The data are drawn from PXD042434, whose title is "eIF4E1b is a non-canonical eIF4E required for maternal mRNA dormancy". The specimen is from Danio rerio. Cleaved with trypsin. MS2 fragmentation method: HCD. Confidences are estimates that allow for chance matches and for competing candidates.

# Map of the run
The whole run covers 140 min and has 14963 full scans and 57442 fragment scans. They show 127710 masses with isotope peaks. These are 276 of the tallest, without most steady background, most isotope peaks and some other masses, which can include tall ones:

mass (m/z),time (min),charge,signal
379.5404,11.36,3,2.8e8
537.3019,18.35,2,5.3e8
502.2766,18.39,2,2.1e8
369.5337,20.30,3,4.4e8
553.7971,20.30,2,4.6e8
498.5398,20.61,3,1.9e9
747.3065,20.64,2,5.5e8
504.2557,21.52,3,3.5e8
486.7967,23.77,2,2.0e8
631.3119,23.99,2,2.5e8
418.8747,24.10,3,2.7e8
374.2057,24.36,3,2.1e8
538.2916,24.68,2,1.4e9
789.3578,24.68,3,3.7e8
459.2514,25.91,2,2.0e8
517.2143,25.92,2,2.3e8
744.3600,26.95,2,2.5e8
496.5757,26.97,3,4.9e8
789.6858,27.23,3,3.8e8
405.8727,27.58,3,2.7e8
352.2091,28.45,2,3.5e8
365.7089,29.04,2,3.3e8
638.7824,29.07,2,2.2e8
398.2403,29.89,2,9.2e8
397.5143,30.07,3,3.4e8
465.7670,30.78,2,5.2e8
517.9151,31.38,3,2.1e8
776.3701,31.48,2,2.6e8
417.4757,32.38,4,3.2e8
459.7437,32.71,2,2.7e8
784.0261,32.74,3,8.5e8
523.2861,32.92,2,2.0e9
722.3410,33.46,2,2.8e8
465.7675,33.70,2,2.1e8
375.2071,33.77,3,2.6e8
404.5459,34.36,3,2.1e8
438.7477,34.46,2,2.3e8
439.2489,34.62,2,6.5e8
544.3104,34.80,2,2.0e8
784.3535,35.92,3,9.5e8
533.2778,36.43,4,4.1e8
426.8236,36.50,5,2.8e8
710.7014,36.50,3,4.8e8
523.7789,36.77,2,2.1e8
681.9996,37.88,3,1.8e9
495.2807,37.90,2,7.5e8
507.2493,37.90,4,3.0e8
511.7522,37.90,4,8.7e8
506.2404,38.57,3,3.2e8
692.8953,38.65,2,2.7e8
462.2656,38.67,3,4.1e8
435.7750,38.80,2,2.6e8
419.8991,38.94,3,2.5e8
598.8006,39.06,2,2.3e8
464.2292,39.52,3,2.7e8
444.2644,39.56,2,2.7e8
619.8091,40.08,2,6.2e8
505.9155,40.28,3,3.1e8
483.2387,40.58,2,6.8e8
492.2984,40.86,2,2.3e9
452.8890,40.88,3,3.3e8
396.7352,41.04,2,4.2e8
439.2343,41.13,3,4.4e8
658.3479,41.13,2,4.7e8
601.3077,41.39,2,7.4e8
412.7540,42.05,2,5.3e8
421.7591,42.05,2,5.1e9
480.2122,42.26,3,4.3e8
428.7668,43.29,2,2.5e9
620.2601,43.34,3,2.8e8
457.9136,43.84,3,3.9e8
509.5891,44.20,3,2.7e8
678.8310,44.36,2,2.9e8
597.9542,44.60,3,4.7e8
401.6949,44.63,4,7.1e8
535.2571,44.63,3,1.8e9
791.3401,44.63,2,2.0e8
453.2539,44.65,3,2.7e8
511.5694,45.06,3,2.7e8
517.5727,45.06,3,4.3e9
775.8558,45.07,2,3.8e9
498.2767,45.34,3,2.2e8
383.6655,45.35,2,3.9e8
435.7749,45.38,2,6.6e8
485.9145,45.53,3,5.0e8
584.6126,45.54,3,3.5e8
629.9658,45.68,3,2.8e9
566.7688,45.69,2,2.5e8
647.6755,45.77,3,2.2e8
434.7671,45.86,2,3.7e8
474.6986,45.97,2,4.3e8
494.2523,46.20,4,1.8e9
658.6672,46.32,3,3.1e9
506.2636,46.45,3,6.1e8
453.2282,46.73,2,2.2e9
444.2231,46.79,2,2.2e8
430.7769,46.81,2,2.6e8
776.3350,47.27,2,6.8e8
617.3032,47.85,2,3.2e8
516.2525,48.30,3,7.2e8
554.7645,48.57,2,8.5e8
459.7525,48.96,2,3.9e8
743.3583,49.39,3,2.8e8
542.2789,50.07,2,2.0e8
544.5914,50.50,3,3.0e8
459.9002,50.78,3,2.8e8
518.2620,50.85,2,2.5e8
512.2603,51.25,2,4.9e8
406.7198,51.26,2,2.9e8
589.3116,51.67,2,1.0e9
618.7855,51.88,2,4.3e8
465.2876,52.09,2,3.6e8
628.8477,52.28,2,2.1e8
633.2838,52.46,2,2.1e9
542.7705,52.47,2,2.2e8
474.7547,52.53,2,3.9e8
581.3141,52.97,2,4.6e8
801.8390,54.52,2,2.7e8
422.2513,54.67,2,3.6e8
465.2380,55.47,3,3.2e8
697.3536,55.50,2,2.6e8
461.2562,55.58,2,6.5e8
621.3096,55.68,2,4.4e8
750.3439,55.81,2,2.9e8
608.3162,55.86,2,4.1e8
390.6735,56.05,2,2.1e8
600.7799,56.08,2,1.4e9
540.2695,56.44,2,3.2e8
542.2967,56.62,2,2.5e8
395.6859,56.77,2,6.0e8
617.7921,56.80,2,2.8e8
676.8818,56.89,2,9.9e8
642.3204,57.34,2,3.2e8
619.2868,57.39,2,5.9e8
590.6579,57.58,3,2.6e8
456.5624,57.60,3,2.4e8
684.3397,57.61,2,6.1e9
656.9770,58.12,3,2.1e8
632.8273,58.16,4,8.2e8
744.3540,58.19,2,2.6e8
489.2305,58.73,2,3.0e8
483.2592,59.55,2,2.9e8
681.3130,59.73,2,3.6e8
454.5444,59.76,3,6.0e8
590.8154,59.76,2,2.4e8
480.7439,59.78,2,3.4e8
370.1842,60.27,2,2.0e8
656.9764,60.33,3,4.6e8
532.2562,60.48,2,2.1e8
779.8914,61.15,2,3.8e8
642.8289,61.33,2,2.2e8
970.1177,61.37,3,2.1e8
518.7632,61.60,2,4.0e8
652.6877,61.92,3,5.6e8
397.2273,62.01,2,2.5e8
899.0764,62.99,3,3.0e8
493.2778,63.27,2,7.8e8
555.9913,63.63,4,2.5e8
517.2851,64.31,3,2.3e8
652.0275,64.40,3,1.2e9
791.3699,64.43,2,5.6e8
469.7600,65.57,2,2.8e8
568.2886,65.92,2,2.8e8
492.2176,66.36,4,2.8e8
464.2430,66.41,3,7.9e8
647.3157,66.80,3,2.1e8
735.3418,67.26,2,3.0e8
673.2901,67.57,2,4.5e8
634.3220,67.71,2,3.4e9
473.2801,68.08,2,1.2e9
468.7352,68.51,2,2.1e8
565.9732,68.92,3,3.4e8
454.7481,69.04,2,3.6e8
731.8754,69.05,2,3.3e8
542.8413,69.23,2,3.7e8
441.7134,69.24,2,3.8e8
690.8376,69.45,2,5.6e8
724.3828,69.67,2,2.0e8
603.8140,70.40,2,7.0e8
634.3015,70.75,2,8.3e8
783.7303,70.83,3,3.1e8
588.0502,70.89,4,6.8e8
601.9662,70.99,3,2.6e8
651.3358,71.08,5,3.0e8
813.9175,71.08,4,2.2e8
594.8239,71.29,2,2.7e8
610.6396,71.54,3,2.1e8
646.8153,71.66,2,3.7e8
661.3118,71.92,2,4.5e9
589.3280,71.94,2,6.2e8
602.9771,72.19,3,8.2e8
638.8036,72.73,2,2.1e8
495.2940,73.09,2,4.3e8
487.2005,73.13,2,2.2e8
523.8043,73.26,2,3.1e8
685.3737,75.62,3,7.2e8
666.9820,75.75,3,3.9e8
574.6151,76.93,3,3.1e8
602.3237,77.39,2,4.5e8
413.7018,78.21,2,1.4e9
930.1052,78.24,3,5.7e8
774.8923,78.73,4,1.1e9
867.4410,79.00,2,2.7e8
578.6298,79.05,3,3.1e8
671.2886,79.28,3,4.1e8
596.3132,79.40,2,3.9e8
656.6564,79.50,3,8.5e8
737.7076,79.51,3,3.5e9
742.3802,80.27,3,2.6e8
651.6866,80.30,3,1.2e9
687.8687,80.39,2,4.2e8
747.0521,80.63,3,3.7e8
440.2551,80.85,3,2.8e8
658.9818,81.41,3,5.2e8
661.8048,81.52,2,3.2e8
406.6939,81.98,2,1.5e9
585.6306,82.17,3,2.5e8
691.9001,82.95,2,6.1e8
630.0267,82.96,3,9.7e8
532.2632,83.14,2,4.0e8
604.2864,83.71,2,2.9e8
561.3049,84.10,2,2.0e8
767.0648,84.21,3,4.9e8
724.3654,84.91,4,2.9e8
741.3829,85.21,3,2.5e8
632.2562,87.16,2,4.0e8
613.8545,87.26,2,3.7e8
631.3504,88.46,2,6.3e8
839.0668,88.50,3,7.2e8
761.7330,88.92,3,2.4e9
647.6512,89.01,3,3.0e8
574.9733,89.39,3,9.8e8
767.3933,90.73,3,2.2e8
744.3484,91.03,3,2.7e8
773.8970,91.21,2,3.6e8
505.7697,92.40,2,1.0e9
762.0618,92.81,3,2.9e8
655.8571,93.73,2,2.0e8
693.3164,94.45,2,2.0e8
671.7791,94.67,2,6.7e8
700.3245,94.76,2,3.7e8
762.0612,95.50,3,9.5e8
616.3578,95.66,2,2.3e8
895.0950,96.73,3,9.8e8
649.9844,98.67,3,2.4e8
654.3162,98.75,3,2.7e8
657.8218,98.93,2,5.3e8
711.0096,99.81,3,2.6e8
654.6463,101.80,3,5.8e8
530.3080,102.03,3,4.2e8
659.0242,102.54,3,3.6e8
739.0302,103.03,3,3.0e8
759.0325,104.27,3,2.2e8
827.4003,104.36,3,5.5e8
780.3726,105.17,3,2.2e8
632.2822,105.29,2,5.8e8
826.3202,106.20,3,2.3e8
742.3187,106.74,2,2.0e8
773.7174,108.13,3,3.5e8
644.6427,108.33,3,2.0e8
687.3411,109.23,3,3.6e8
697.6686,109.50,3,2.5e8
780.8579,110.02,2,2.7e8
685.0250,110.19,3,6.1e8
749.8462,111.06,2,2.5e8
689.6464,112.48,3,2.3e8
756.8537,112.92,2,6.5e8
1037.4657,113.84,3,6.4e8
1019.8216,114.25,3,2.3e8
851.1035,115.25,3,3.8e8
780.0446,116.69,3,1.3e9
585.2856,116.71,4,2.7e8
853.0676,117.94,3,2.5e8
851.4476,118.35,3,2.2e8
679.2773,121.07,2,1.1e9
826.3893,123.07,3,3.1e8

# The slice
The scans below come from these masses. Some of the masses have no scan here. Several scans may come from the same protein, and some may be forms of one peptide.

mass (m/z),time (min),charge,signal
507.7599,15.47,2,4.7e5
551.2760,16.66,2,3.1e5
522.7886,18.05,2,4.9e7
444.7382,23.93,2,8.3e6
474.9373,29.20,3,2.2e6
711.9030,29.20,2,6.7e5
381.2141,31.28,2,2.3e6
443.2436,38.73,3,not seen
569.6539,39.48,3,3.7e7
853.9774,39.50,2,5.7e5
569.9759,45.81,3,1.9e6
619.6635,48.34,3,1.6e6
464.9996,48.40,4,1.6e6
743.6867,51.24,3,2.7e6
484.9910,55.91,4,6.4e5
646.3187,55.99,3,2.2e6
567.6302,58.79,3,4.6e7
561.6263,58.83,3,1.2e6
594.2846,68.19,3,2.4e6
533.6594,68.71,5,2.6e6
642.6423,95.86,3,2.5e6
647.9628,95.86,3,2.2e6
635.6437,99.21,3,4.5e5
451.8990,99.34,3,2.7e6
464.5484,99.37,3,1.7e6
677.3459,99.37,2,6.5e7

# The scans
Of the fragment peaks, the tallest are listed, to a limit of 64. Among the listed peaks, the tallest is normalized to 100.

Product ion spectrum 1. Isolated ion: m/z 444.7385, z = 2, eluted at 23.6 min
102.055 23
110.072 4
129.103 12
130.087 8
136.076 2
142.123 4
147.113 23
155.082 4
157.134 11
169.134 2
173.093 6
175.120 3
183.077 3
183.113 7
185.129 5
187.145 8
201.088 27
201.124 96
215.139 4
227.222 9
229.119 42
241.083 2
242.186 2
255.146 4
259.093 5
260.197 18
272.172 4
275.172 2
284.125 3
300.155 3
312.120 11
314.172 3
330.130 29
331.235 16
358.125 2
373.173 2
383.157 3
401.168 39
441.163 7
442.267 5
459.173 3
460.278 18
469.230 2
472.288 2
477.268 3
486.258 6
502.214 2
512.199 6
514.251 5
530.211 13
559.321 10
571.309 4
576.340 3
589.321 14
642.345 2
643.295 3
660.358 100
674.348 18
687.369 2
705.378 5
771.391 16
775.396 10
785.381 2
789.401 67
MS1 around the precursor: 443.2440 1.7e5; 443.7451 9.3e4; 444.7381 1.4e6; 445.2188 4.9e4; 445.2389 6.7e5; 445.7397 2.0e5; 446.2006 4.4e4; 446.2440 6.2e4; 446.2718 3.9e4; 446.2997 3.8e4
Proposed peptide: VEAEEAIK (confident)
Source protein: ELAV-like protein (elavl2, A0A2R8S0A2)
Annotated peaks:
660.36 y6
201.12 a2
789.40 y7
229.12 b2
401.17 internal AEEA
330.13 internal EAE
201.09 internal EA
147.11 y1
102.06 immonium E
460.28 y4
260.20 y2
771.39 y7-H2O
331.24 y3
589.32 y5
129.10 y1-H2O
157.13 internal AI-CO
312.12 internal EAE-H2O
130.09 y1-NH3
173.09 internal EA-CO
442.27 y4-H2O
185.13 internal AI
259.09 internal EE
571.31 y5-H2O
314.17 internal EAI
300.16 b3
183.08 internal EA-H2O
459.17 internal EAEE
241.08 internal EE-H2O
642.35 y6-H2O
242.19 y2-H2O

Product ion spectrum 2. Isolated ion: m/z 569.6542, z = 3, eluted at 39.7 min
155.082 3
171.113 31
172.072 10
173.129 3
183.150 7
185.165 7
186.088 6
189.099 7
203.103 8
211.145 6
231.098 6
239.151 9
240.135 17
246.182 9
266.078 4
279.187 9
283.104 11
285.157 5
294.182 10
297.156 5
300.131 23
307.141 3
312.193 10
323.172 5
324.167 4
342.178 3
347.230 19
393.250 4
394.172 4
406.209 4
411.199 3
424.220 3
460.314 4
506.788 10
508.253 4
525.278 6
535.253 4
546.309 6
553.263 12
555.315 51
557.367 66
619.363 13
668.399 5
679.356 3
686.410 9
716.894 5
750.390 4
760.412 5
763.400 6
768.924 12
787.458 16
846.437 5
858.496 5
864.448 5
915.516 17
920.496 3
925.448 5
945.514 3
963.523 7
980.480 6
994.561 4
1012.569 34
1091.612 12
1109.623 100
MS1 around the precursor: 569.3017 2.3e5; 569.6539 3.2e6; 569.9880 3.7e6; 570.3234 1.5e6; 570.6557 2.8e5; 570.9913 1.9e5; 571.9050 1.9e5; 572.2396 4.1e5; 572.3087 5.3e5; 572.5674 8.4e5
Proposed peptide: GLNGQKPPGATEPITVK (confident)
Source protein: ELAV-like protein (elavl2, A0A2R8S0A2)
Annotated peaks:
1109.62 y11
557.37 y5
555.32 y11 2+
1012.57 y10
171.11 b2
300.13 internal NGQ
347.23 y3
915.52 y9
787.46 y7
619.36 y12 2+
1091.61 y11-H2O
553.26 internal PPGATE
768.92 y15 2+
294.18 internal PIT-H2O
172.07 internal NG
506.79 y10 2+
312.19 internal PIT
279.19 y5 2+
686.41 y6
246.18 y2
203.10 internal TE-CO
183.15 internal PI-CO
546.31 y11-H2O 2+
231.10 internal TE
186.09 internal GQ
211.15 internal PI
285.16 b3
668.40 y6-H2O
858.50 y8
760.41 y15-NH3 2+
323.17 internal PPGA
324.17 b4-H2O
460.31 y4
994.56 y10-H2O
155.08 internal PG
342.18 b4
424.22 internal PPGAT
920.50 b10

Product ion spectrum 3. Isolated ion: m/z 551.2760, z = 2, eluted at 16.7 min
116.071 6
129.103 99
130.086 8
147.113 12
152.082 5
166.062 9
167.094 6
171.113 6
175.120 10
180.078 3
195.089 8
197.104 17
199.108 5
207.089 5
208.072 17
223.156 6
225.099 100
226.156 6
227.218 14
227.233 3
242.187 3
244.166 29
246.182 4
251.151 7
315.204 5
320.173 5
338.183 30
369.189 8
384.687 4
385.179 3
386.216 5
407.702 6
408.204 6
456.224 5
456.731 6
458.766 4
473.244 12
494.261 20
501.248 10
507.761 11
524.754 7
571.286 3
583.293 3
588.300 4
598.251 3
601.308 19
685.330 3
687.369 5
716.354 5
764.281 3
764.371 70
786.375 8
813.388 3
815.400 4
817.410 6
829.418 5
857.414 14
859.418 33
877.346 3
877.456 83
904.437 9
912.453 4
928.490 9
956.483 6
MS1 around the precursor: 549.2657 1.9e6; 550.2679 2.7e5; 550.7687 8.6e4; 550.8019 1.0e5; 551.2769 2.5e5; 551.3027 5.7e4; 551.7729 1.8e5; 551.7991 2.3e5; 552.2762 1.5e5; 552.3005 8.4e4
Proposed peptide: SHLYQSPNR (confident)
Source protein: ELAV-like protein (elavl2, A0A2R8S0A2)
Annotated peaks:
225.10 b2
877.46 y7
764.37 y6
338.18 b3
601.31 y5
197.10 a2
473.24 y4
507.76 y8 2+
501.25 b4
175.12 y1
369.19 y3-NH3
251.15 internal HL
223.16 internal HL-CO
320.17 b3-H2O
386.22 y3
207.09 b2-H2O
456.22 y4-NH3
583.29 y5-H2O
813.39 b7

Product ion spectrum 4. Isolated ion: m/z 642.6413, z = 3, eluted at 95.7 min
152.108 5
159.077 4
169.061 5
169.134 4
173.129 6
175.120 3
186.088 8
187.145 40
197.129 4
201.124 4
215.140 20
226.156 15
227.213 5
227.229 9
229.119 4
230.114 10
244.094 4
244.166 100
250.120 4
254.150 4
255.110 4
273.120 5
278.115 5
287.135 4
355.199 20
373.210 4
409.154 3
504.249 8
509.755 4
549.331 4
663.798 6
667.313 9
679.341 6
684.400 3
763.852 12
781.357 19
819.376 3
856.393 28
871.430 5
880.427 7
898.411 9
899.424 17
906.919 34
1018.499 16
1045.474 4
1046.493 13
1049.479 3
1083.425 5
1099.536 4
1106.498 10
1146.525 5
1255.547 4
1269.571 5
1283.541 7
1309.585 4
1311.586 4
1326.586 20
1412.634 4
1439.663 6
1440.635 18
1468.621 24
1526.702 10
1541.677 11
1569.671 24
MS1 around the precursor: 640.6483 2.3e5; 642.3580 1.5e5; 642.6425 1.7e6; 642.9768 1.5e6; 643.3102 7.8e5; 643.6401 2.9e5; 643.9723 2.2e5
Proposed peptide: unassigned

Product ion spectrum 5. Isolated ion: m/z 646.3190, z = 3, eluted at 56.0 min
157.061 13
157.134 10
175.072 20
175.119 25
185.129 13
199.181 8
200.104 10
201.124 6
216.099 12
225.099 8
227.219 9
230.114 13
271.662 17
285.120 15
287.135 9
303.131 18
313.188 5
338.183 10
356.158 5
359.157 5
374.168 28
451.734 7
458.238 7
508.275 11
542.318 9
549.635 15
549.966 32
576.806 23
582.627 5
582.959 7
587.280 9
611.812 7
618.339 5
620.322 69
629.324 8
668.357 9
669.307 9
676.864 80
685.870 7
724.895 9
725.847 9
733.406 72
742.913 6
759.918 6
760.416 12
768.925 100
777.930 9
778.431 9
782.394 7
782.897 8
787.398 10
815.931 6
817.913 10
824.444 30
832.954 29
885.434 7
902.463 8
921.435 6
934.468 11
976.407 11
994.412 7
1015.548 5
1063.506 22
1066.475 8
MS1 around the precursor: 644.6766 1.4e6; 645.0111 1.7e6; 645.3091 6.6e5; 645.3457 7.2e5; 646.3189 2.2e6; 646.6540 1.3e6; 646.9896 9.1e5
Proposed peptide: SSQALLSHLYQS(+79.97)PNRR (confident)
Source protein: ELAV-like protein (elavl2, A0A2R8S0A2)
Annotated peaks:
768.93 y13-H3PO4 2+
676.86 y11-H3PO4 2+
733.41 y12-H3PO4 2+
620.32 y10-H3PO4 2+
832.95 y14-H3PO4 2+
374.17 b4
175.12 y1
576.81 y9-H3PO4 2+
175.07 b2
303.13 b3
271.66 y4 2+
285.12 b3-H2O
157.06 b2-H2O
185.13 internal AL
216.10 internal SQ
508.28 y8-H3PO4 2+
817.91 y13 2+
338.18 internal LSH
157.13 internal AL-CO
200.10 internal QA
669.31 y10 2+
542.32 y4
725.85 y11 2+
287.14 internal SQA
902.46 y7-H3PO4
782.90 y12 2+ 13C
225.10 internal SH
451.73 y7-H3PO4 2+
782.39 y12 2+
201.12 internal LS
313.19 internal QAL
356.16 b4-H2O
1015.55 y8-H3PO4

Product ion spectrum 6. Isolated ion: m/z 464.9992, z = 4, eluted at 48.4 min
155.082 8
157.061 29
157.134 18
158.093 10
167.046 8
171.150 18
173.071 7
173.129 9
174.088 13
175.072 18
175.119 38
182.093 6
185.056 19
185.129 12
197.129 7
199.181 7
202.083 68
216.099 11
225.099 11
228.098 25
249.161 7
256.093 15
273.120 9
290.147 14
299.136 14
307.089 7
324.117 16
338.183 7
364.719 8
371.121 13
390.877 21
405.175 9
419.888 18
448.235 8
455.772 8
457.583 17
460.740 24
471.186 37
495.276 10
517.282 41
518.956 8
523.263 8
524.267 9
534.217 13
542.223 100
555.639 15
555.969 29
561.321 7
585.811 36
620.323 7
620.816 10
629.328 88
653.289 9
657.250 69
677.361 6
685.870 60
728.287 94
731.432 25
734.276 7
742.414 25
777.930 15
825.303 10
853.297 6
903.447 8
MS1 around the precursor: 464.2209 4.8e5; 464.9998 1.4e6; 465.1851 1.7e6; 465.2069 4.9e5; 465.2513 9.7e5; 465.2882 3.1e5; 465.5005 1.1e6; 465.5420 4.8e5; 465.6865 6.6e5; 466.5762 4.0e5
Relative to scan 5, this peptide measures about 79.97 Da lighter. Shared peaks include scan 5's b2 and y1. Moved by the same mass, divided by the ion's charge: scan 5's y10 2+ to 629.33, y11 2+ to 685.87, y12 2+ to 742.41, y13 2+ to 777.93.
Proposed peptide: SSQALLSHLYQSPNRR (confident)
Source protein: ELAV-like protein (elavl2, A0A2R8S0A2)
Annotated peaks:
629.33 y10 2+
685.87 y11 2+
517.28 y8 2+
175.12 y1
585.81 y9 2+
157.06 b2-H2O
742.41 y12 2+
460.74 y7 2+
390.88 y9 3+
175.07 b2
419.89 y10 3+
457.58 y11 3+
777.93 y13 2+
299.14 internal SPN
620.82 y10-NH3 2+
495.28 y12 3+
158.09 y1-NH3
903.45 y7-NH3
518.96 y13 3+
338.18 internal LSH
620.32 y10-H2O 2+
677.36 y11-NH3 2+

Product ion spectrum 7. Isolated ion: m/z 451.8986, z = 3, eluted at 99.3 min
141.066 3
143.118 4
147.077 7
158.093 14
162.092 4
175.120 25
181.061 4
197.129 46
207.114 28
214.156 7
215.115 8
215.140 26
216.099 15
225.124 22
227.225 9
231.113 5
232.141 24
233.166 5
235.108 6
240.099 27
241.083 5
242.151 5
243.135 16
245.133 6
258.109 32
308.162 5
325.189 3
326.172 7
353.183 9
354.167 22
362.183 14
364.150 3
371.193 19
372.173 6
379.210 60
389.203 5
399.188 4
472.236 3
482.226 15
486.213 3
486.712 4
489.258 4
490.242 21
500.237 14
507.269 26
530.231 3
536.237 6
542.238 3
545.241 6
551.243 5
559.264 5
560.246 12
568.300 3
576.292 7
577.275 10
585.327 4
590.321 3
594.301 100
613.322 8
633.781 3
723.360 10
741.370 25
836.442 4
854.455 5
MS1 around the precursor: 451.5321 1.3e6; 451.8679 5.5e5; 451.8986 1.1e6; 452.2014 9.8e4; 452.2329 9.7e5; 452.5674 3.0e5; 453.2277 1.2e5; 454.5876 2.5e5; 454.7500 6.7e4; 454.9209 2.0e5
Proposed peptide: ELEQLFSQFGR (confident)
Source protein: ELAV-like protein (elavl2, A0A2R8S0A2)
Annotated peaks:
594.30 y5
379.21 y3
258.11 internal EQ
207.11 internal FS-CO
240.10 internal EQ-H2O
215.14 a2
507.27 y4
175.12 y1
741.37 y6
232.14 y2
225.12 b2-H2O
354.17 b3-H2O
490.24 y4-NH3
371.19 y9 3+
243.14 b2
216.10 internal SQ
482.23 b4-H2O
500.24 b4
362.18 y3-NH3
158.09 y1-NH3
723.36 y6-H2O
577.28 y5-NH3
613.32 b5
215.12 y2-NH3
214.16 internal QL-CO
576.29 y5-H2O
235.11 internal FS
854.46 y7
242.15 internal QL
489.26 y4-H2O
836.44 y7-H2O
585.33 a5

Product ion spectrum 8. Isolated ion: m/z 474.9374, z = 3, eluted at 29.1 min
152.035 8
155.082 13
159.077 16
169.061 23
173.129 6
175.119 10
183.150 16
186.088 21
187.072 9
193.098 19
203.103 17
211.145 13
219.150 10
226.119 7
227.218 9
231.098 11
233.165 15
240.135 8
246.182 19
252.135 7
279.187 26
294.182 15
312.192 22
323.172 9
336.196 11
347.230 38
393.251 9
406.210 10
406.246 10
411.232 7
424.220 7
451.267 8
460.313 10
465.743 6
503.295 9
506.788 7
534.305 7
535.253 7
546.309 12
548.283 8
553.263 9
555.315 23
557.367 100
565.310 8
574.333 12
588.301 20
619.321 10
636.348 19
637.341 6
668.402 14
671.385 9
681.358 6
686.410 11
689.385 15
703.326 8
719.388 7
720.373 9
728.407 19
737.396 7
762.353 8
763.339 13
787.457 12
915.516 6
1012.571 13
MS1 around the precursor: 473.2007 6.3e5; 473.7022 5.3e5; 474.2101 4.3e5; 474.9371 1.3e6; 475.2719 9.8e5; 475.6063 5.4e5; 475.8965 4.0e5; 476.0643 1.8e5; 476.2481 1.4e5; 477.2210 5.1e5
Compared with scan 2, this peptide measures about 284.15 Da lighter. The peaks in common include scan 2's y5, y5 2+, y6, y7, y9, y10, y10 2+ and y11 2+. Shifted by that mass: scan 2's b10 to 636.35 (b7 here).
Proposed peptide: GQKPPGATEPITVK (confident)
Source protein: ELAV-like protein (elavl2, A0A2R8S0A2)
Annotated peaks:
557.37 y5
347.23 y3
279.19 y5 2+
169.06 b2-NH3
555.32 y11 2+
312.19 internal PIT
186.09 b2
246.18 y2
636.35 b7
203.10 internal TE-CO
183.15 internal PI-CO
294.18 internal PIT-H2O
668.40 y6-H2O
211.15 internal PI
155.08 internal PG
1012.57 y10
546.31 y11-H2O 2+
787.46 y7
231.10 internal TE
686.41 y6
460.31 y4
619.32 b7-NH3
720.37 b8-NH3
553.26 internal PPGATE
323.17 internal PPGA
451.27 internal QKPP
548.28 b6-NH3
565.31 b6
506.79 y10 2+
226.12 internal PGA
719.39 b8-H2O
737.40 b8
424.22 internal PPGAT
252.14 internal PPG
411.23 b4
915.52 y9

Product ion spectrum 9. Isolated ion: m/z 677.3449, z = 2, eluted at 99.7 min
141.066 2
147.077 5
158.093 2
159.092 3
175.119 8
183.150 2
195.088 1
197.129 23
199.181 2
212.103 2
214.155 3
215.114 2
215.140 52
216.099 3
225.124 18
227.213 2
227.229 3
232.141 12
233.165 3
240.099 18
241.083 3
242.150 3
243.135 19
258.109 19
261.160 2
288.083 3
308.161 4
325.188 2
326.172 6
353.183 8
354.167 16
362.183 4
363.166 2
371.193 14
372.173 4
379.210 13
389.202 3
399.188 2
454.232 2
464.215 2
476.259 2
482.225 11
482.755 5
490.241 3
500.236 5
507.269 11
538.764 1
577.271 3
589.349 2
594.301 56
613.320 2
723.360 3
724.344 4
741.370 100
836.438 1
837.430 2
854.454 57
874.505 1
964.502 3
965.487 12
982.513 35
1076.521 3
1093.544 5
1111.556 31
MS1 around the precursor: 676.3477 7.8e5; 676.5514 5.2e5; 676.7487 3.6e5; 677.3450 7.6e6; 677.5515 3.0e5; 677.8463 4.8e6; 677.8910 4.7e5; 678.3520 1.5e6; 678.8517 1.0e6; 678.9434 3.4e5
Same neutral mass as scan 7, in a different charge state and at about the same time. Shared peaks include that scan's b5, y1, y2, y3, y4, y5, y6 and y7.
Proposed peptide: ELEQLFSQFGR (confident)
Source protein: ELAV-like protein (elavl2, A0A2R8S0A2)
Annotated peaks:
741.37 y6
854.45 y7
594.30 y5
215.14 a2
982.51 y8
1111.56 y9
243.14 b2
258.11 internal EQ
240.10 internal EQ-H2O
225.12 b2-H2O
354.17 b3-H2O
371.19 y6 2+
379.21 y3
965.49 y8-NH3
232.14 y2
507.27 y4
482.23 b4-H2O
175.12 y1
482.76 y8-H2O 2+
500.24 b4
1093.54 y9-H2O
362.18 y3-NH3
372.17 b3
724.34 y6-NH3
723.36 y6-H2O
214.16 internal QL-CO
577.27 y5-NH3
964.50 y8-H2O
216.10 internal SQ
490.24 y4-NH3
242.15 internal QL
233.17 internal LF-CO
363.17 internal FSQ
158.09 y1-NH3
613.32 b5
215.11 y2-NH3
261.16 internal LF
837.43 y7-NH3
836.44 y7-H2O

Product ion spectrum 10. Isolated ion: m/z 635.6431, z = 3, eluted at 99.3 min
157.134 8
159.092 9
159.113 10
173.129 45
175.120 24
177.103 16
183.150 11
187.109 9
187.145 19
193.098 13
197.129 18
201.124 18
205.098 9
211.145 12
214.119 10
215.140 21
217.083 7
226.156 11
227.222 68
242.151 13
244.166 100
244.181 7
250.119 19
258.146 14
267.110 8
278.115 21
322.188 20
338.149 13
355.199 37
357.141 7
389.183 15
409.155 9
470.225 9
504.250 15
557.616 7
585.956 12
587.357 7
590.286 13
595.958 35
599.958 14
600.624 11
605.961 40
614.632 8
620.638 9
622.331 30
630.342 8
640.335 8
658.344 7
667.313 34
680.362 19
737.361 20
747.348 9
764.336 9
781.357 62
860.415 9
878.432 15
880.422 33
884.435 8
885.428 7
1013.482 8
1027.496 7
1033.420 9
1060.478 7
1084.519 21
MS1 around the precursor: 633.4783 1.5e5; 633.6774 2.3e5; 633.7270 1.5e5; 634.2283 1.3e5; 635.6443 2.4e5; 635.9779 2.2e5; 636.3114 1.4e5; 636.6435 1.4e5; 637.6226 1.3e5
Proposed peptide: ITGQ(+0.98)SLGYGFVNYMEPK (fairly confident)
Source protein: ELAV-like protein (elavl2, A0A2R8S0A2)
Annotated peaks:
244.17 y2
781.36 y6
355.20 y3-H2O
667.31 y5
880.42 y7
278.12 internal GYG
215.14 b2
1084.52 y9
187.15 a2
197.13 b2-H2O
504.25 y4
878.43 b9
258.15 internal SLG
226.16 y2-H2O
764.34 y6-NH3
187.11 y3 2+
860.42 b9-H2O
409.16 internal NYM
470.23 b5-H2O
640.34 b7-H2O
1027.50 y8
658.34 b7

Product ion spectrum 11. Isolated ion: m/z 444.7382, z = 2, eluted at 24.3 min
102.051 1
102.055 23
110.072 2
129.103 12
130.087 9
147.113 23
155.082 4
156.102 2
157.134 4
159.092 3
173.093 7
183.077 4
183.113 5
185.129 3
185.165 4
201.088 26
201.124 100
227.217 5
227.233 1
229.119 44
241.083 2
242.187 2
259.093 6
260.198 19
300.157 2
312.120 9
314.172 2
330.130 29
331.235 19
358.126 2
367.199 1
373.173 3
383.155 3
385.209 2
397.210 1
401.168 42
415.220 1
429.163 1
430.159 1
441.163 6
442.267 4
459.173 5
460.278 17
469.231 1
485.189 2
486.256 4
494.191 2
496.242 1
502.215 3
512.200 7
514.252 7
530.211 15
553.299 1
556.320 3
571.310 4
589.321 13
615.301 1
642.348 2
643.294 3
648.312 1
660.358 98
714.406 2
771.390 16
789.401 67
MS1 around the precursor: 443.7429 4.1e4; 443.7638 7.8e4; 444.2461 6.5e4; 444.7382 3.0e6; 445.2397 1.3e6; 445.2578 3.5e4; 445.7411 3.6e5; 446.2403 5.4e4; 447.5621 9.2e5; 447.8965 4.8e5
The same precursor as scan 1. Recurring here: scan 1's b3, y1, y2, y3, y4, y5, y6 and y7.
Proposed peptide: VEAEEAIK (confident)
Source protein: ELAV-like protein (elavl2, A0A2R8S0A2)
Annotated peaks:
201.12 a2
660.36 y6
789.40 y7
229.12 b2
401.17 internal AEEA
330.13 internal EAE
201.09 internal EA
102.06 immonium E
147.11 y1
331.24 y3
260.20 y2
460.28 y4
771.39 y7-H2O
589.32 y5
129.10 y1-H2O
312.12 internal EAE-H2O
130.09 y1-NH3
173.09 internal EA-CO
259.09 internal EE
459.17 internal EAEE
571.31 y5-H2O
183.08 internal EA-H2O
442.27 y4-H2O
157.13 internal AI-CO
185.13 internal AI
300.16 b3
314.17 internal EAI
241.08 internal EE-H2O
242.19 y2-H2O
642.35 y6-H2O

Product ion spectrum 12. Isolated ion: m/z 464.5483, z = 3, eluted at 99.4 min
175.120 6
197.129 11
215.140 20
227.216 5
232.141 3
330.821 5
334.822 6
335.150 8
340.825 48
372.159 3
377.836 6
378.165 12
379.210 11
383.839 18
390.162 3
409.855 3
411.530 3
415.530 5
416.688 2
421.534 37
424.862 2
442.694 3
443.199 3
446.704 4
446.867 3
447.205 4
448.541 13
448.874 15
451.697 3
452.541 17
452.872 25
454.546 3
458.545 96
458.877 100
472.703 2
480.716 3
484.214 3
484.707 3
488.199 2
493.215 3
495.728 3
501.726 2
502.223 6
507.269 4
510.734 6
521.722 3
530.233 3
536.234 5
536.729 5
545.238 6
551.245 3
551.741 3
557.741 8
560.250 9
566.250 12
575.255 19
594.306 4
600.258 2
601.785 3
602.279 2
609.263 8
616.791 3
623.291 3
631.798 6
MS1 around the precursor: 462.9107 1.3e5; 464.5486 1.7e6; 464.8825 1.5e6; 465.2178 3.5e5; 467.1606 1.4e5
Proposed peptide: unassigned

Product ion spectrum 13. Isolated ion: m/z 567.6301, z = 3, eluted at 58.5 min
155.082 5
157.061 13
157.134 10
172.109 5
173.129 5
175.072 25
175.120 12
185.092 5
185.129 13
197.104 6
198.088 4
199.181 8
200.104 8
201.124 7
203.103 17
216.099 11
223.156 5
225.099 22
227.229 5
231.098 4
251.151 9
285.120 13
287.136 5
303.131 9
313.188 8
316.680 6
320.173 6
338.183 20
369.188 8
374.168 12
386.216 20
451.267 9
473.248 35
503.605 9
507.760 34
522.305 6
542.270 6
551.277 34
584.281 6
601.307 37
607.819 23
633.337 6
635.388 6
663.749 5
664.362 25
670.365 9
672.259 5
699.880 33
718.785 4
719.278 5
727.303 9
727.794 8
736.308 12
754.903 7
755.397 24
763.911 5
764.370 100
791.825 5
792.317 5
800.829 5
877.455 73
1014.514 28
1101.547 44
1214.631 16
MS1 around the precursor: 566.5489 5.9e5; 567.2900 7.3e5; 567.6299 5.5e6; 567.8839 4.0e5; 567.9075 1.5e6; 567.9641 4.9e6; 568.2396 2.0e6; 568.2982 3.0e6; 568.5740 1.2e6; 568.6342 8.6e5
Against scan 6, the neutral mass is about 156.10 Da lighter. Shared peaks include that scan's b2 and y1. Moved by the same mass, divided by the ion's charge: scan 6's y9 2+ to 507.76 (y8 2+ here), y10 2+ to 551.28 (y9 2+ here), y11 2+ to 607.82 (y10 2+ here), y12 2+ to 664.36 (y11 2+ here), y13 2+ to 699.88 (y12 2+ here).
Proposed peptide: SSQALLSHLYQSPNR (confident)
Source protein: ELAV-like protein (elavl2, A0A2R8S0A2)
Annotated peaks:
764.37 y6
877.46 y7
1101.55 y9
601.31 y5
473.25 y4
551.28 y9 2+
507.76 y8 2+
699.88 y12 2+
1014.51 y8
664.36 y11 2+
175.07 b2
755.40 y13-NH3 2+
607.82 y10 2+
225.10 internal SH
338.18 internal LSH
386.22 y3
1214.63 y10
285.12 b3-H2O
185.13 internal AL
157.06 b2-H2O
175.12 y1
374.17 b4
216.10 internal SQ
157.13 internal AL-CO
251.15 internal HL
451.27 internal LLSH
303.13 b3
313.19 internal QAL
369.19 y3-NH3
200.10 internal QA
754.90 y13-H2O 2+
201.12 internal LS
197.10 internal SH-CO
542.27 internal HLYQ
320.17 internal LSH-H2O
584.28 y5-NH3
763.91 y13 2+
287.14 internal SQA
223.16 internal HL-CO
173.13 internal LS-CO
172.11 internal QA-CO
185.09 internal SP
198.09 internal SQ-H2O

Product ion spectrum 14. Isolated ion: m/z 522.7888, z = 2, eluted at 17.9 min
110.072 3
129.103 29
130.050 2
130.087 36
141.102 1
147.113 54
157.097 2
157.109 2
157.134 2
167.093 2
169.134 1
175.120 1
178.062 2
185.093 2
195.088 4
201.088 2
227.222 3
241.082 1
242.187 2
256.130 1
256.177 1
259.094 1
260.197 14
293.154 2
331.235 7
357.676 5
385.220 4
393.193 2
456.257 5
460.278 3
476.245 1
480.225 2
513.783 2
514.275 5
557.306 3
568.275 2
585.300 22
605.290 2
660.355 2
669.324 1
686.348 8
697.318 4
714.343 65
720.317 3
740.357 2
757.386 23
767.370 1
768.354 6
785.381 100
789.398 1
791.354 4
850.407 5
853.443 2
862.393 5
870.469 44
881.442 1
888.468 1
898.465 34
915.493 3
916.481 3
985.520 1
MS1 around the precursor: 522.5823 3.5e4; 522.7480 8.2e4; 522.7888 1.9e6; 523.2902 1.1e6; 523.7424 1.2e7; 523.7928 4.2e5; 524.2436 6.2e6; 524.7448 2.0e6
Against scan 1, this peptide measures about 156.10 Da heavier. Shared peaks include scan 1's y1, y2, y3, y4, y6 and y7. Shifted by that mass: scan 1's b2 to 385.22 (b3 here), b3 to 456.26 (b4 here).
Proposed peptide: RVEAEEAIK (confident)
Source protein: ELAV-like protein (elavl2, A0A2R8S0A2)
Annotated peaks:
785.38 b7
714.34 b6
147.11 y1
870.47 a8
130.09 y1-NH3
898.47 b8
129.10 y1-H2O
757.39 a7
585.30 b5
260.20 y2
686.35 a6
331.24 y3
768.35 b7-NH3
514.28 p-NH3 2+
357.68 b6 2+
456.26 b4
697.32 b6-NH3
385.22 b3
460.28 y4
557.31 a5
393.19 b7 2+
293.15 b5 2+
513.78 p-H2O 2+
242.19 y2-H2O
660.36 y6
568.28 b5-NH3
201.09 internal EA
789.40 y7
888.47 y8
881.44 b8-NH3
256.18 b2
241.08 internal EE-H2O
767.37 b7-H2O
259.09 internal EE
Another precursor seems to contribute: SPAADESVDR/2 at m/z 523.74, with y1 175.12, b2 185.09, b3 256.13, y4 476.25, y5 605.29, y6 720.32, y7 791.35, y8 862.39

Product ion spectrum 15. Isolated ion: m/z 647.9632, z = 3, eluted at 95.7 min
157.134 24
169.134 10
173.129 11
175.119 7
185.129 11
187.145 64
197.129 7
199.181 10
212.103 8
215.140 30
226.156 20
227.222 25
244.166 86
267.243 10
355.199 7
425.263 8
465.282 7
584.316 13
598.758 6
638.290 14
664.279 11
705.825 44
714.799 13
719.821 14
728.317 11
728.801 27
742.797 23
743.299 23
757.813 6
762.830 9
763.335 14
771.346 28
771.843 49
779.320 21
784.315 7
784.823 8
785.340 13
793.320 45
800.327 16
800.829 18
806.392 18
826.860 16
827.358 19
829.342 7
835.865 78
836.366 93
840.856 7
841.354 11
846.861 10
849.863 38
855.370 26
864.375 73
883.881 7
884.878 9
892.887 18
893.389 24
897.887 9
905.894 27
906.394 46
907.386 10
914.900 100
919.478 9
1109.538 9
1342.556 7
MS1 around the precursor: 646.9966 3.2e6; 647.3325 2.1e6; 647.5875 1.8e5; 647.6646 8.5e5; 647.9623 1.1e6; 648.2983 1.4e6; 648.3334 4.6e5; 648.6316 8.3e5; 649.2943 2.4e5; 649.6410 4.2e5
Proposed peptide: ITGQSLGYGFVNYMEPK with a calcium ion in place of two protons (+37.947 Da) (unlocalised) (tentative)
Source protein: ELAV-like protein (elavl2, A0A2R8S0A2), if the peptide is right
Annotated peaks:
914.90 y16 2+
836.37 y14 2+ 13C
244.17 y2
835.87 y14 2+
864.38 y15 2+
187.15 a2
771.84 y13 2+
906.39 y16-NH3 2+
215.14 b2
905.89 y16-H2O 2+
855.37 y15-H2O 2+
226.16 y2-H2O
827.36 y14-NH3 2+
826.86 y14-H2O 2+
763.34 y13-H2O 2+ 13C
728.32 y12 2+
762.83 y13-H2O 2+
1342.56 y11
197.13 b2-H2O

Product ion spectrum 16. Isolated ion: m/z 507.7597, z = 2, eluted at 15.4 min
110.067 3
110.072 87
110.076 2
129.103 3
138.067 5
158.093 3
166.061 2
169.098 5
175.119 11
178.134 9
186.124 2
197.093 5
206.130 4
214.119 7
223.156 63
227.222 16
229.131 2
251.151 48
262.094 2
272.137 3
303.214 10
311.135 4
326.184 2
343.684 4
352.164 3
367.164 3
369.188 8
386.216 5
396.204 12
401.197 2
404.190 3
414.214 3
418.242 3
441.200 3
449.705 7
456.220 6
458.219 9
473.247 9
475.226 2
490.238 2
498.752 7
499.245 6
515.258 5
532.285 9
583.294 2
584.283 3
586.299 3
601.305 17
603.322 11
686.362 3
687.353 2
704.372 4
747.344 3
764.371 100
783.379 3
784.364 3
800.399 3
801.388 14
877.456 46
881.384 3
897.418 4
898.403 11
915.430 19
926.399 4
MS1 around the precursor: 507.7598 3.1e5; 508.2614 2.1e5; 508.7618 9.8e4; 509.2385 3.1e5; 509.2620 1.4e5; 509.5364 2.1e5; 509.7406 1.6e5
Compared with scan 3, the neutral mass is about 87.03 Da lighter. Recurring here: that scan's y1, y3, y4, y5, y6 and y7. Moved by the same mass: scan 3's b3 to 251.15 (b2 here), b4 to 414.21 (b3 here).
Proposed peptide: HLYQSPNR (confident)
Source protein: ELAV-like protein (elavl2, A0A2R8S0A2)
Annotated peaks:
764.37 y6
110.07 immonium H
223.16 a2
251.15 b2
877.46 y7
601.31 y5
396.20 b3-H2O
175.12 y1
473.25 y4
369.19 y3-NH3
498.75 p-H2O 2+
499.25 p-NH3 2+
456.22 y4-NH3
386.22 y3
584.28 y5-NH3
414.21 b3
747.34 y6-NH3
272.14 y2-NH3
158.09 y1-NH3
583.29 y5-H2O

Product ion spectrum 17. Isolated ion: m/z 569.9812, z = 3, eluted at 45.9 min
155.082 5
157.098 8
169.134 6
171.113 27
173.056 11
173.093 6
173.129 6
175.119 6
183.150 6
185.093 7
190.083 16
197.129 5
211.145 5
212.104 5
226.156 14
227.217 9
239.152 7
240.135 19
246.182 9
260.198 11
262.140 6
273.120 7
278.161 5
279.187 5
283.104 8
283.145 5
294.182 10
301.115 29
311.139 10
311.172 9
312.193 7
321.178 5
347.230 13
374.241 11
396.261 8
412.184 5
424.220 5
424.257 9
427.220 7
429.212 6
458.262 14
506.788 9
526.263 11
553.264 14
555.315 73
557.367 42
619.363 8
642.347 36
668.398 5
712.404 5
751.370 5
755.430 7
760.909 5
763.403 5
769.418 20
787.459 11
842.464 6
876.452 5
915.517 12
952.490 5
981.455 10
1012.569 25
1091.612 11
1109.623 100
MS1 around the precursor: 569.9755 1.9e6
Against scan 2, this peptide measures about 0.98 Da heavier. Shared peaks include that scan's y5 2+, y7, y9, y10, y10 2+, y11, y11 2+ and y12 2+. Moved by the same mass, divided by the ion's charge: that scan's y15 2+ to 769.42.
Proposed peptide: GLN(+0.98)GQKPPGATEPITVK (leaning); else GLNGQ(+0.98)KPPGATEPITVK (doubtful)
The site of the modification is ambiguous.
Source protein: ELAV-like protein (elavl2, A0A2R8S0A2)
Annotated peaks (best match):
1109.62 y11
555.32 y11 2+
557.37 y5
301.12 internal N(+0.98)GQ
171.11 b2
1012.57 y10
769.42 y15 2+
226.16 internal KP
458.26 y9 2+
553.26 internal PPGATE
347.23 y3
915.52 y9
173.06 internal N(+0.98)G
787.46 y7
1091.61 y11-H2O
294.18 internal PIT-H2O
506.79 y10 2+
246.18 y2
619.36 y12 2+
312.19 internal PIT
173.09 internal AT
183.15 internal PI-CO
429.21 internal N(+0.98)GQK
760.91 y15-NH3 2+
279.19 y5 2+
668.40 y6-H2O
211.15 internal PI
424.22 internal PPGAT
155.08 internal PG

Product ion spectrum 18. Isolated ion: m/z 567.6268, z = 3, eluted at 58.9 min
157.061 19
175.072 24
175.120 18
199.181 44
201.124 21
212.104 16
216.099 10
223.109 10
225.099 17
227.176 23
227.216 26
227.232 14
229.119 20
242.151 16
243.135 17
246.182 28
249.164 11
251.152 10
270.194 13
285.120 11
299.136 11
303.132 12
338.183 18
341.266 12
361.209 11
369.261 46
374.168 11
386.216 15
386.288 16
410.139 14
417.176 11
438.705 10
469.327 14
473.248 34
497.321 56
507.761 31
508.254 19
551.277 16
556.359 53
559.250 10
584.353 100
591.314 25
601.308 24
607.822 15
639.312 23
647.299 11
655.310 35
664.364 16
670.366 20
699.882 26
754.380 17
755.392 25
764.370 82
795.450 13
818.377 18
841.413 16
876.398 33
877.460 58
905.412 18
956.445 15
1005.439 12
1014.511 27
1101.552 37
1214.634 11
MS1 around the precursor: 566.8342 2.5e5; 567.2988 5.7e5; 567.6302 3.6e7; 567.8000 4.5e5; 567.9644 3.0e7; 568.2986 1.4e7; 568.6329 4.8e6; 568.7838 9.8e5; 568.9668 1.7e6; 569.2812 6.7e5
The same precursor as scan 13 and at about the same time. The peaks in common include that scan's y8, y8 2+, y9, y9 2+, y10, y10 2+, y11 2+ and y12 2+.
Proposed peptide: SSQALLSHLYQSPNR (fairly confident)
Source protein: ELAV-like protein (elavl2, A0A2R8S0A2)
Annotated peaks:
764.37 y6
877.46 y7
1101.55 y9
473.25 y4
507.76 y8 2+
1014.51 y8
699.88 y12 2+
755.39 y13-NH3 2+
601.31 y5
175.07 b2
157.06 b2-H2O
175.12 y1
338.18 internal LSH
664.36 y11 2+
551.28 y9 2+
607.82 y10 2+
386.22 y3
303.13 b3
285.12 b3-H2O
299.14 internal SPN
1214.63 y10
374.17 b4

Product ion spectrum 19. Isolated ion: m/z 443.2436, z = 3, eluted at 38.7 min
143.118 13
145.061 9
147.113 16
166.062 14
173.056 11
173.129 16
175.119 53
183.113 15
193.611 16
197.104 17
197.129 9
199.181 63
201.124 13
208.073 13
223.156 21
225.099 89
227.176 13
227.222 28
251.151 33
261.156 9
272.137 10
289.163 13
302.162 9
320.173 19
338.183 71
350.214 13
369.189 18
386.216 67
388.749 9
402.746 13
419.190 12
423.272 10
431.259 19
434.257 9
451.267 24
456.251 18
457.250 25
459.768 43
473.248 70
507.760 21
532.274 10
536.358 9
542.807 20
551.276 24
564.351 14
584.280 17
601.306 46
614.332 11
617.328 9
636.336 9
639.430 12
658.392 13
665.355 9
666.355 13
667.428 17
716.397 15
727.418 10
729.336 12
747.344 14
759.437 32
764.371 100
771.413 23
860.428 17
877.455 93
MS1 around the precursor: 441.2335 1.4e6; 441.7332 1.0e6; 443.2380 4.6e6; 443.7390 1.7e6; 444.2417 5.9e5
Relative to scan 3, this peptide measures about 226.17 Da heavier. Recurring here: that scan's y1, y3, y4, y5, y6, y7 and y8 2+. Shifted by that mass: that scan's b2 to 451.27 (b4 here), b3 to 564.35 (b5 here), b4 to 727.42 (b6 here).
Proposed peptide: LLSHLYQSPNR (confident)
Source protein: ELAV-like protein (elavl2, A0A2R8S0A2)
Annotated peaks:
764.37 y6
877.46 y7
225.10 internal SH
338.18 internal LSH
473.25 y4
386.22 y3
199.18 a2
175.12 y1
601.31 y5
251.15 internal HL
551.28 y9 2+
451.27 b4
223.16 internal HL-CO
507.76 y8 2+
320.17 internal LSH-H2O
369.19 y3-NH3
860.43 y7-NH3
197.10 internal SH-CO
584.28 y5-NH3
173.13 internal LS-CO
193.61 y3 2+
183.11 internal LS-H2O
747.34 y6-NH3
564.35 b5
289.16 y2
201.12 internal LS
227.18 b2
423.27 a4
727.42 b6
272.14 y2-NH3
536.36 a5

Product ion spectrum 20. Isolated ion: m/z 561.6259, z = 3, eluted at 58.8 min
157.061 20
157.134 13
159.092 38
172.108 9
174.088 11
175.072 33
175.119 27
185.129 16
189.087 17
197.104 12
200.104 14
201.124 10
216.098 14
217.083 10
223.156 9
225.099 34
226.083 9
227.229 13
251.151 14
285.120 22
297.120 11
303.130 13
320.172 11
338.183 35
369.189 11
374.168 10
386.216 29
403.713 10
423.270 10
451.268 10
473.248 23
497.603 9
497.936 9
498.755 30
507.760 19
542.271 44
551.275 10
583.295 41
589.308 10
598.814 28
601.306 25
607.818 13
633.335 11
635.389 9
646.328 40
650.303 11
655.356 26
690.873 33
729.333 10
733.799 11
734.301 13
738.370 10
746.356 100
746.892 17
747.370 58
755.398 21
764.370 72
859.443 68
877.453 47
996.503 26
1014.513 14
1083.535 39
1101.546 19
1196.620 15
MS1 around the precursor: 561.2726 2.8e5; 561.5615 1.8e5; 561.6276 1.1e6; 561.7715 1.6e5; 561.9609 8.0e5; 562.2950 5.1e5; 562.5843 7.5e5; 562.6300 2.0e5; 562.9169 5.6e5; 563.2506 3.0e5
Proposed peptide: not identified

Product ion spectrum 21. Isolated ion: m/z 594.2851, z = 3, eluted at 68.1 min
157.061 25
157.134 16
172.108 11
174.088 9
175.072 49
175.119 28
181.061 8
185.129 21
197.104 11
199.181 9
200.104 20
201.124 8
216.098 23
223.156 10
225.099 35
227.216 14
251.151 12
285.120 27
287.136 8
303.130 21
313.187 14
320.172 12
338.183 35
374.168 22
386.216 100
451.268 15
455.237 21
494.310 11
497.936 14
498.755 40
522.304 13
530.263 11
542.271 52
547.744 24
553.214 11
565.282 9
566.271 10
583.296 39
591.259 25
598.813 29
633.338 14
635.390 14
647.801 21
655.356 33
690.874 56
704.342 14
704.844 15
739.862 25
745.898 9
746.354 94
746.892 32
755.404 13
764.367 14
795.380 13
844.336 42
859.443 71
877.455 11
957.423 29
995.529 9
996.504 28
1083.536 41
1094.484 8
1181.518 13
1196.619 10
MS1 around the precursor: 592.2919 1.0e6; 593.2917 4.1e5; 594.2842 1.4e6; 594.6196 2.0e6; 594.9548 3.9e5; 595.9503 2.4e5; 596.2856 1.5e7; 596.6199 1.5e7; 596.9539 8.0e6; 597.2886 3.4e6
Against scan 13, the neutral mass is about 79.97 Da heavier. Shared peaks include scan 13's b2, b3, b4, y1 and y3. Moved by the same mass, divided by the ion's charge: that scan's y4 to 553.21, y6 to 844.34, y7 to 957.42, y8 to 1094.48, y8 2+ to 547.74.
Proposed peptide: SSQALLSHLYQS(+79.97)PNR (confident)
Source protein: ELAV-like protein (elavl2, A0A2R8S0A2)
Annotated peaks:
386.22 y3
746.35 y6-H3PO4
859.44 y7-H3PO4
690.87 y12-H3PO4 2+
542.27 internal HLYQ
175.07 b2
844.34 y6
498.76 y8-H3PO4 2+
583.30 y5-H3PO4
225.10 internal SH
338.18 internal LSH
655.36 y11-H3PO4 2+
957.42 y7
598.81 y10-H3PO4 2+
996.50 y8-H3PO4
175.12 y1
285.12 b3-H2O
739.86 y12 2+
591.26 y9 2+
157.06 b2-H2O
547.74 y8 2+
216.10 internal SQ
374.17 b4
185.13 internal AL
303.13 b3
647.80 y10 2+
455.24 y4-H3PO4
200.10 internal QA
157.13 internal AL-CO
704.84 y11 2+ 13C
451.27 internal LLSH
704.34 y11 2+
313.19 internal QAL
795.38 y13-NH3 2+
1181.52 y9
251.15 internal HL
320.17 internal LSH-H2O
172.11 internal QA-CO
553.21 y4
197.10 internal SH-CO
1196.62 y10-H3PO4
223.16 internal HL-CO
201.12 internal LS
287.14 internal SQA
1094.48 y8

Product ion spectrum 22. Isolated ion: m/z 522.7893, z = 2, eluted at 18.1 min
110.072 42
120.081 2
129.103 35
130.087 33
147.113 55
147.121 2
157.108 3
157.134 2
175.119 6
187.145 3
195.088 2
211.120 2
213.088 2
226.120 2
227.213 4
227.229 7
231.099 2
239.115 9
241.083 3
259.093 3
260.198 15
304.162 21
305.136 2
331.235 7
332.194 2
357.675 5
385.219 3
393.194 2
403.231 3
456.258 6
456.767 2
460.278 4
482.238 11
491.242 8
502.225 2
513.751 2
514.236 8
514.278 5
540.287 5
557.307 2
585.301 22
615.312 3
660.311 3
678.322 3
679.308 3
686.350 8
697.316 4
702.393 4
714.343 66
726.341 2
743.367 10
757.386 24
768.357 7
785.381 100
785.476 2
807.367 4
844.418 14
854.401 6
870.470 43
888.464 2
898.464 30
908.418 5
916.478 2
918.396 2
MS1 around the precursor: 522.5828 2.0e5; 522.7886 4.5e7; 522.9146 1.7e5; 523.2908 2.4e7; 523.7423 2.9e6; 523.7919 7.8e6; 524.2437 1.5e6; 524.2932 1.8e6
The same precursor as scan 14 and at about the same time. Recurring here: that scan's b7, b7 2+, b8, y1, y2, y3, y4 and y8.
Proposed peptide: RVEAEEAIK (confident)
Source protein: ELAV-like protein (elavl2, A0A2R8S0A2)
Annotated peaks:
785.38 b7
714.34 b6
147.11 y1
870.47 a8
129.10 y1-H2O
130.09 y1-NH3
898.46 b8
757.39 a7
585.30 b5
260.20 y2
686.35 a6
331.24 y3
768.36 b7-NH3
456.26 b4
514.28 p-NH3 2+
357.68 b6 2+
697.32 b6-NH3
460.28 y4
241.08 internal EE-H2O
385.22 b3
259.09 internal EE
557.31 a5
888.46 y8
231.10 internal EE-CO
393.19 b7 2+

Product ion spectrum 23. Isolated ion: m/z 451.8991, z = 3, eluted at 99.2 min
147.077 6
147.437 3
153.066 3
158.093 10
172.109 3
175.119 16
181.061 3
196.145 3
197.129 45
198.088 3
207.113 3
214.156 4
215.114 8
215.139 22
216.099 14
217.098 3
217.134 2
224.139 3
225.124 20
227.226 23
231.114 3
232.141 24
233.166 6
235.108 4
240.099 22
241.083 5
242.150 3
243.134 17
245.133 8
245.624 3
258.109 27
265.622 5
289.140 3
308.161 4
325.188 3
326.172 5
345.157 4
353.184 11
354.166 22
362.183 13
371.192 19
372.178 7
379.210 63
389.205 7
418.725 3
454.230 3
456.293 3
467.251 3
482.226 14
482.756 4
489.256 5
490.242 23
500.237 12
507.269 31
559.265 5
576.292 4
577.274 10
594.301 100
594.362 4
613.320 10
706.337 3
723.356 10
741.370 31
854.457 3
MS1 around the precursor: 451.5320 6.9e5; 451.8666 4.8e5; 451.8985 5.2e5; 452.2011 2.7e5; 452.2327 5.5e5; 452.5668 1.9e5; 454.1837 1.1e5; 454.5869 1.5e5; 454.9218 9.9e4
The same neutral mass as scan 9, at another charge and at about the same time. The peaks in common include that scan's y1, y2, y3, y4, y5, y6, y6 2+ and y7.
Proposed peptide: ELEQLFSQFGR (confident)
Source protein: ELAV-like protein (elavl2, A0A2R8S0A2)
Annotated peaks:
594.30 y5
379.21 y3
741.37 y6
507.27 y4
258.11 internal EQ
232.14 y2
490.24 y4-NH3
354.17 b3-H2O
215.14 a2
240.10 internal EQ-H2O
225.12 b2-H2O
371.19 y6 2+
243.13 b2
175.12 y1
482.23 b4-H2O
216.10 internal SQ
362.18 y3-NH3
500.24 b4
577.27 y5-NH3
723.36 y6-H2O
613.32 b5
158.09 y1-NH3
215.11 y2-NH3
372.18 b3
489.26 y4-H2O
214.16 internal QL-CO
576.29 y5-H2O
235.11 internal FS
482.76 y8-H2O 2+
245.62 y4-NH3 2+
289.14 y5-NH3 2+
198.09 internal SQ-H2O
854.46 y7
207.11 internal FS-CO
418.73 y7-H2O 2+
217.10 internal FS-H2O
242.15 internal QL

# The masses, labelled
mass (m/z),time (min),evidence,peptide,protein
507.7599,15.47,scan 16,HLYQSPNR,elavl2
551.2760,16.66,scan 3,SHLYQSPNR,elavl2
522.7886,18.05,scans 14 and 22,RVEAEEAIK,elavl2
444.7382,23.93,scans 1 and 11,VEAEEAIK,elavl2
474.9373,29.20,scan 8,GQKPPGATEPITVK,elavl2
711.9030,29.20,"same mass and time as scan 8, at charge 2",GQKPPGATEPITVK,elavl2
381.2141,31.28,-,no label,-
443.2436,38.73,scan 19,LLSHLYQSPNR,elavl2
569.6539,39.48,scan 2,GLNGQKPPGATEPITVK,elavl2
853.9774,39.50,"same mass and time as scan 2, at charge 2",GLNGQKPPGATEPITVK,elavl2
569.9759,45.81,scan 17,GLN(+0.98)GQKPPGATEPITVK (site uncertain),elavl2
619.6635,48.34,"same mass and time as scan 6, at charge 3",SSQALLSHLYQSPNRR,elavl2
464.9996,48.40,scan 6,SSQALLSHLYQSPNRR,elavl2
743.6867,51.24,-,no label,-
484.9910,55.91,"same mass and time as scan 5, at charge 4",SSQALLSHLYQS(+79.97)PNRR,elavl2
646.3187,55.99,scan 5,SSQALLSHLYQS(+79.97)PNRR,elavl2
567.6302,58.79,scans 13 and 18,SSQALLSHLYQSPNR,elavl2
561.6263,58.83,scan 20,no label,-
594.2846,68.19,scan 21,SSQALLSHLYQS(+79.97)PNR,elavl2
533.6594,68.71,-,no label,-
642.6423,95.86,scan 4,no label,-
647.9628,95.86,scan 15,"ITGQSLGYGFVNYMEPK plus a calcium ion in place of two protons (+37.947 Da), site not determined (only a guess)","elavl2, if the peptide is right"
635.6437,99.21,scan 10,ITGQ(+0.98)SLGYGFVNYMEPK,elavl2
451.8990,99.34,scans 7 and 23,ELEQLFSQFGR,elavl2
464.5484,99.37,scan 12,no label,-
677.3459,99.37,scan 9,ELEQLFSQFGR,elavl2

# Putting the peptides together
- Scans 1, 2, 3, 5, 6, 7, 8, 9, 10, 11, 13, 14, 16, 17, 18, 19, 21, 22 and 23: 11 peptides of ELAV-like protein (elavl2, A0A2R8S0A2). These scans cover residues 104-120, 169-179, 205-230 and 239-254 of its 389 residues. Scan 15 may belong here too.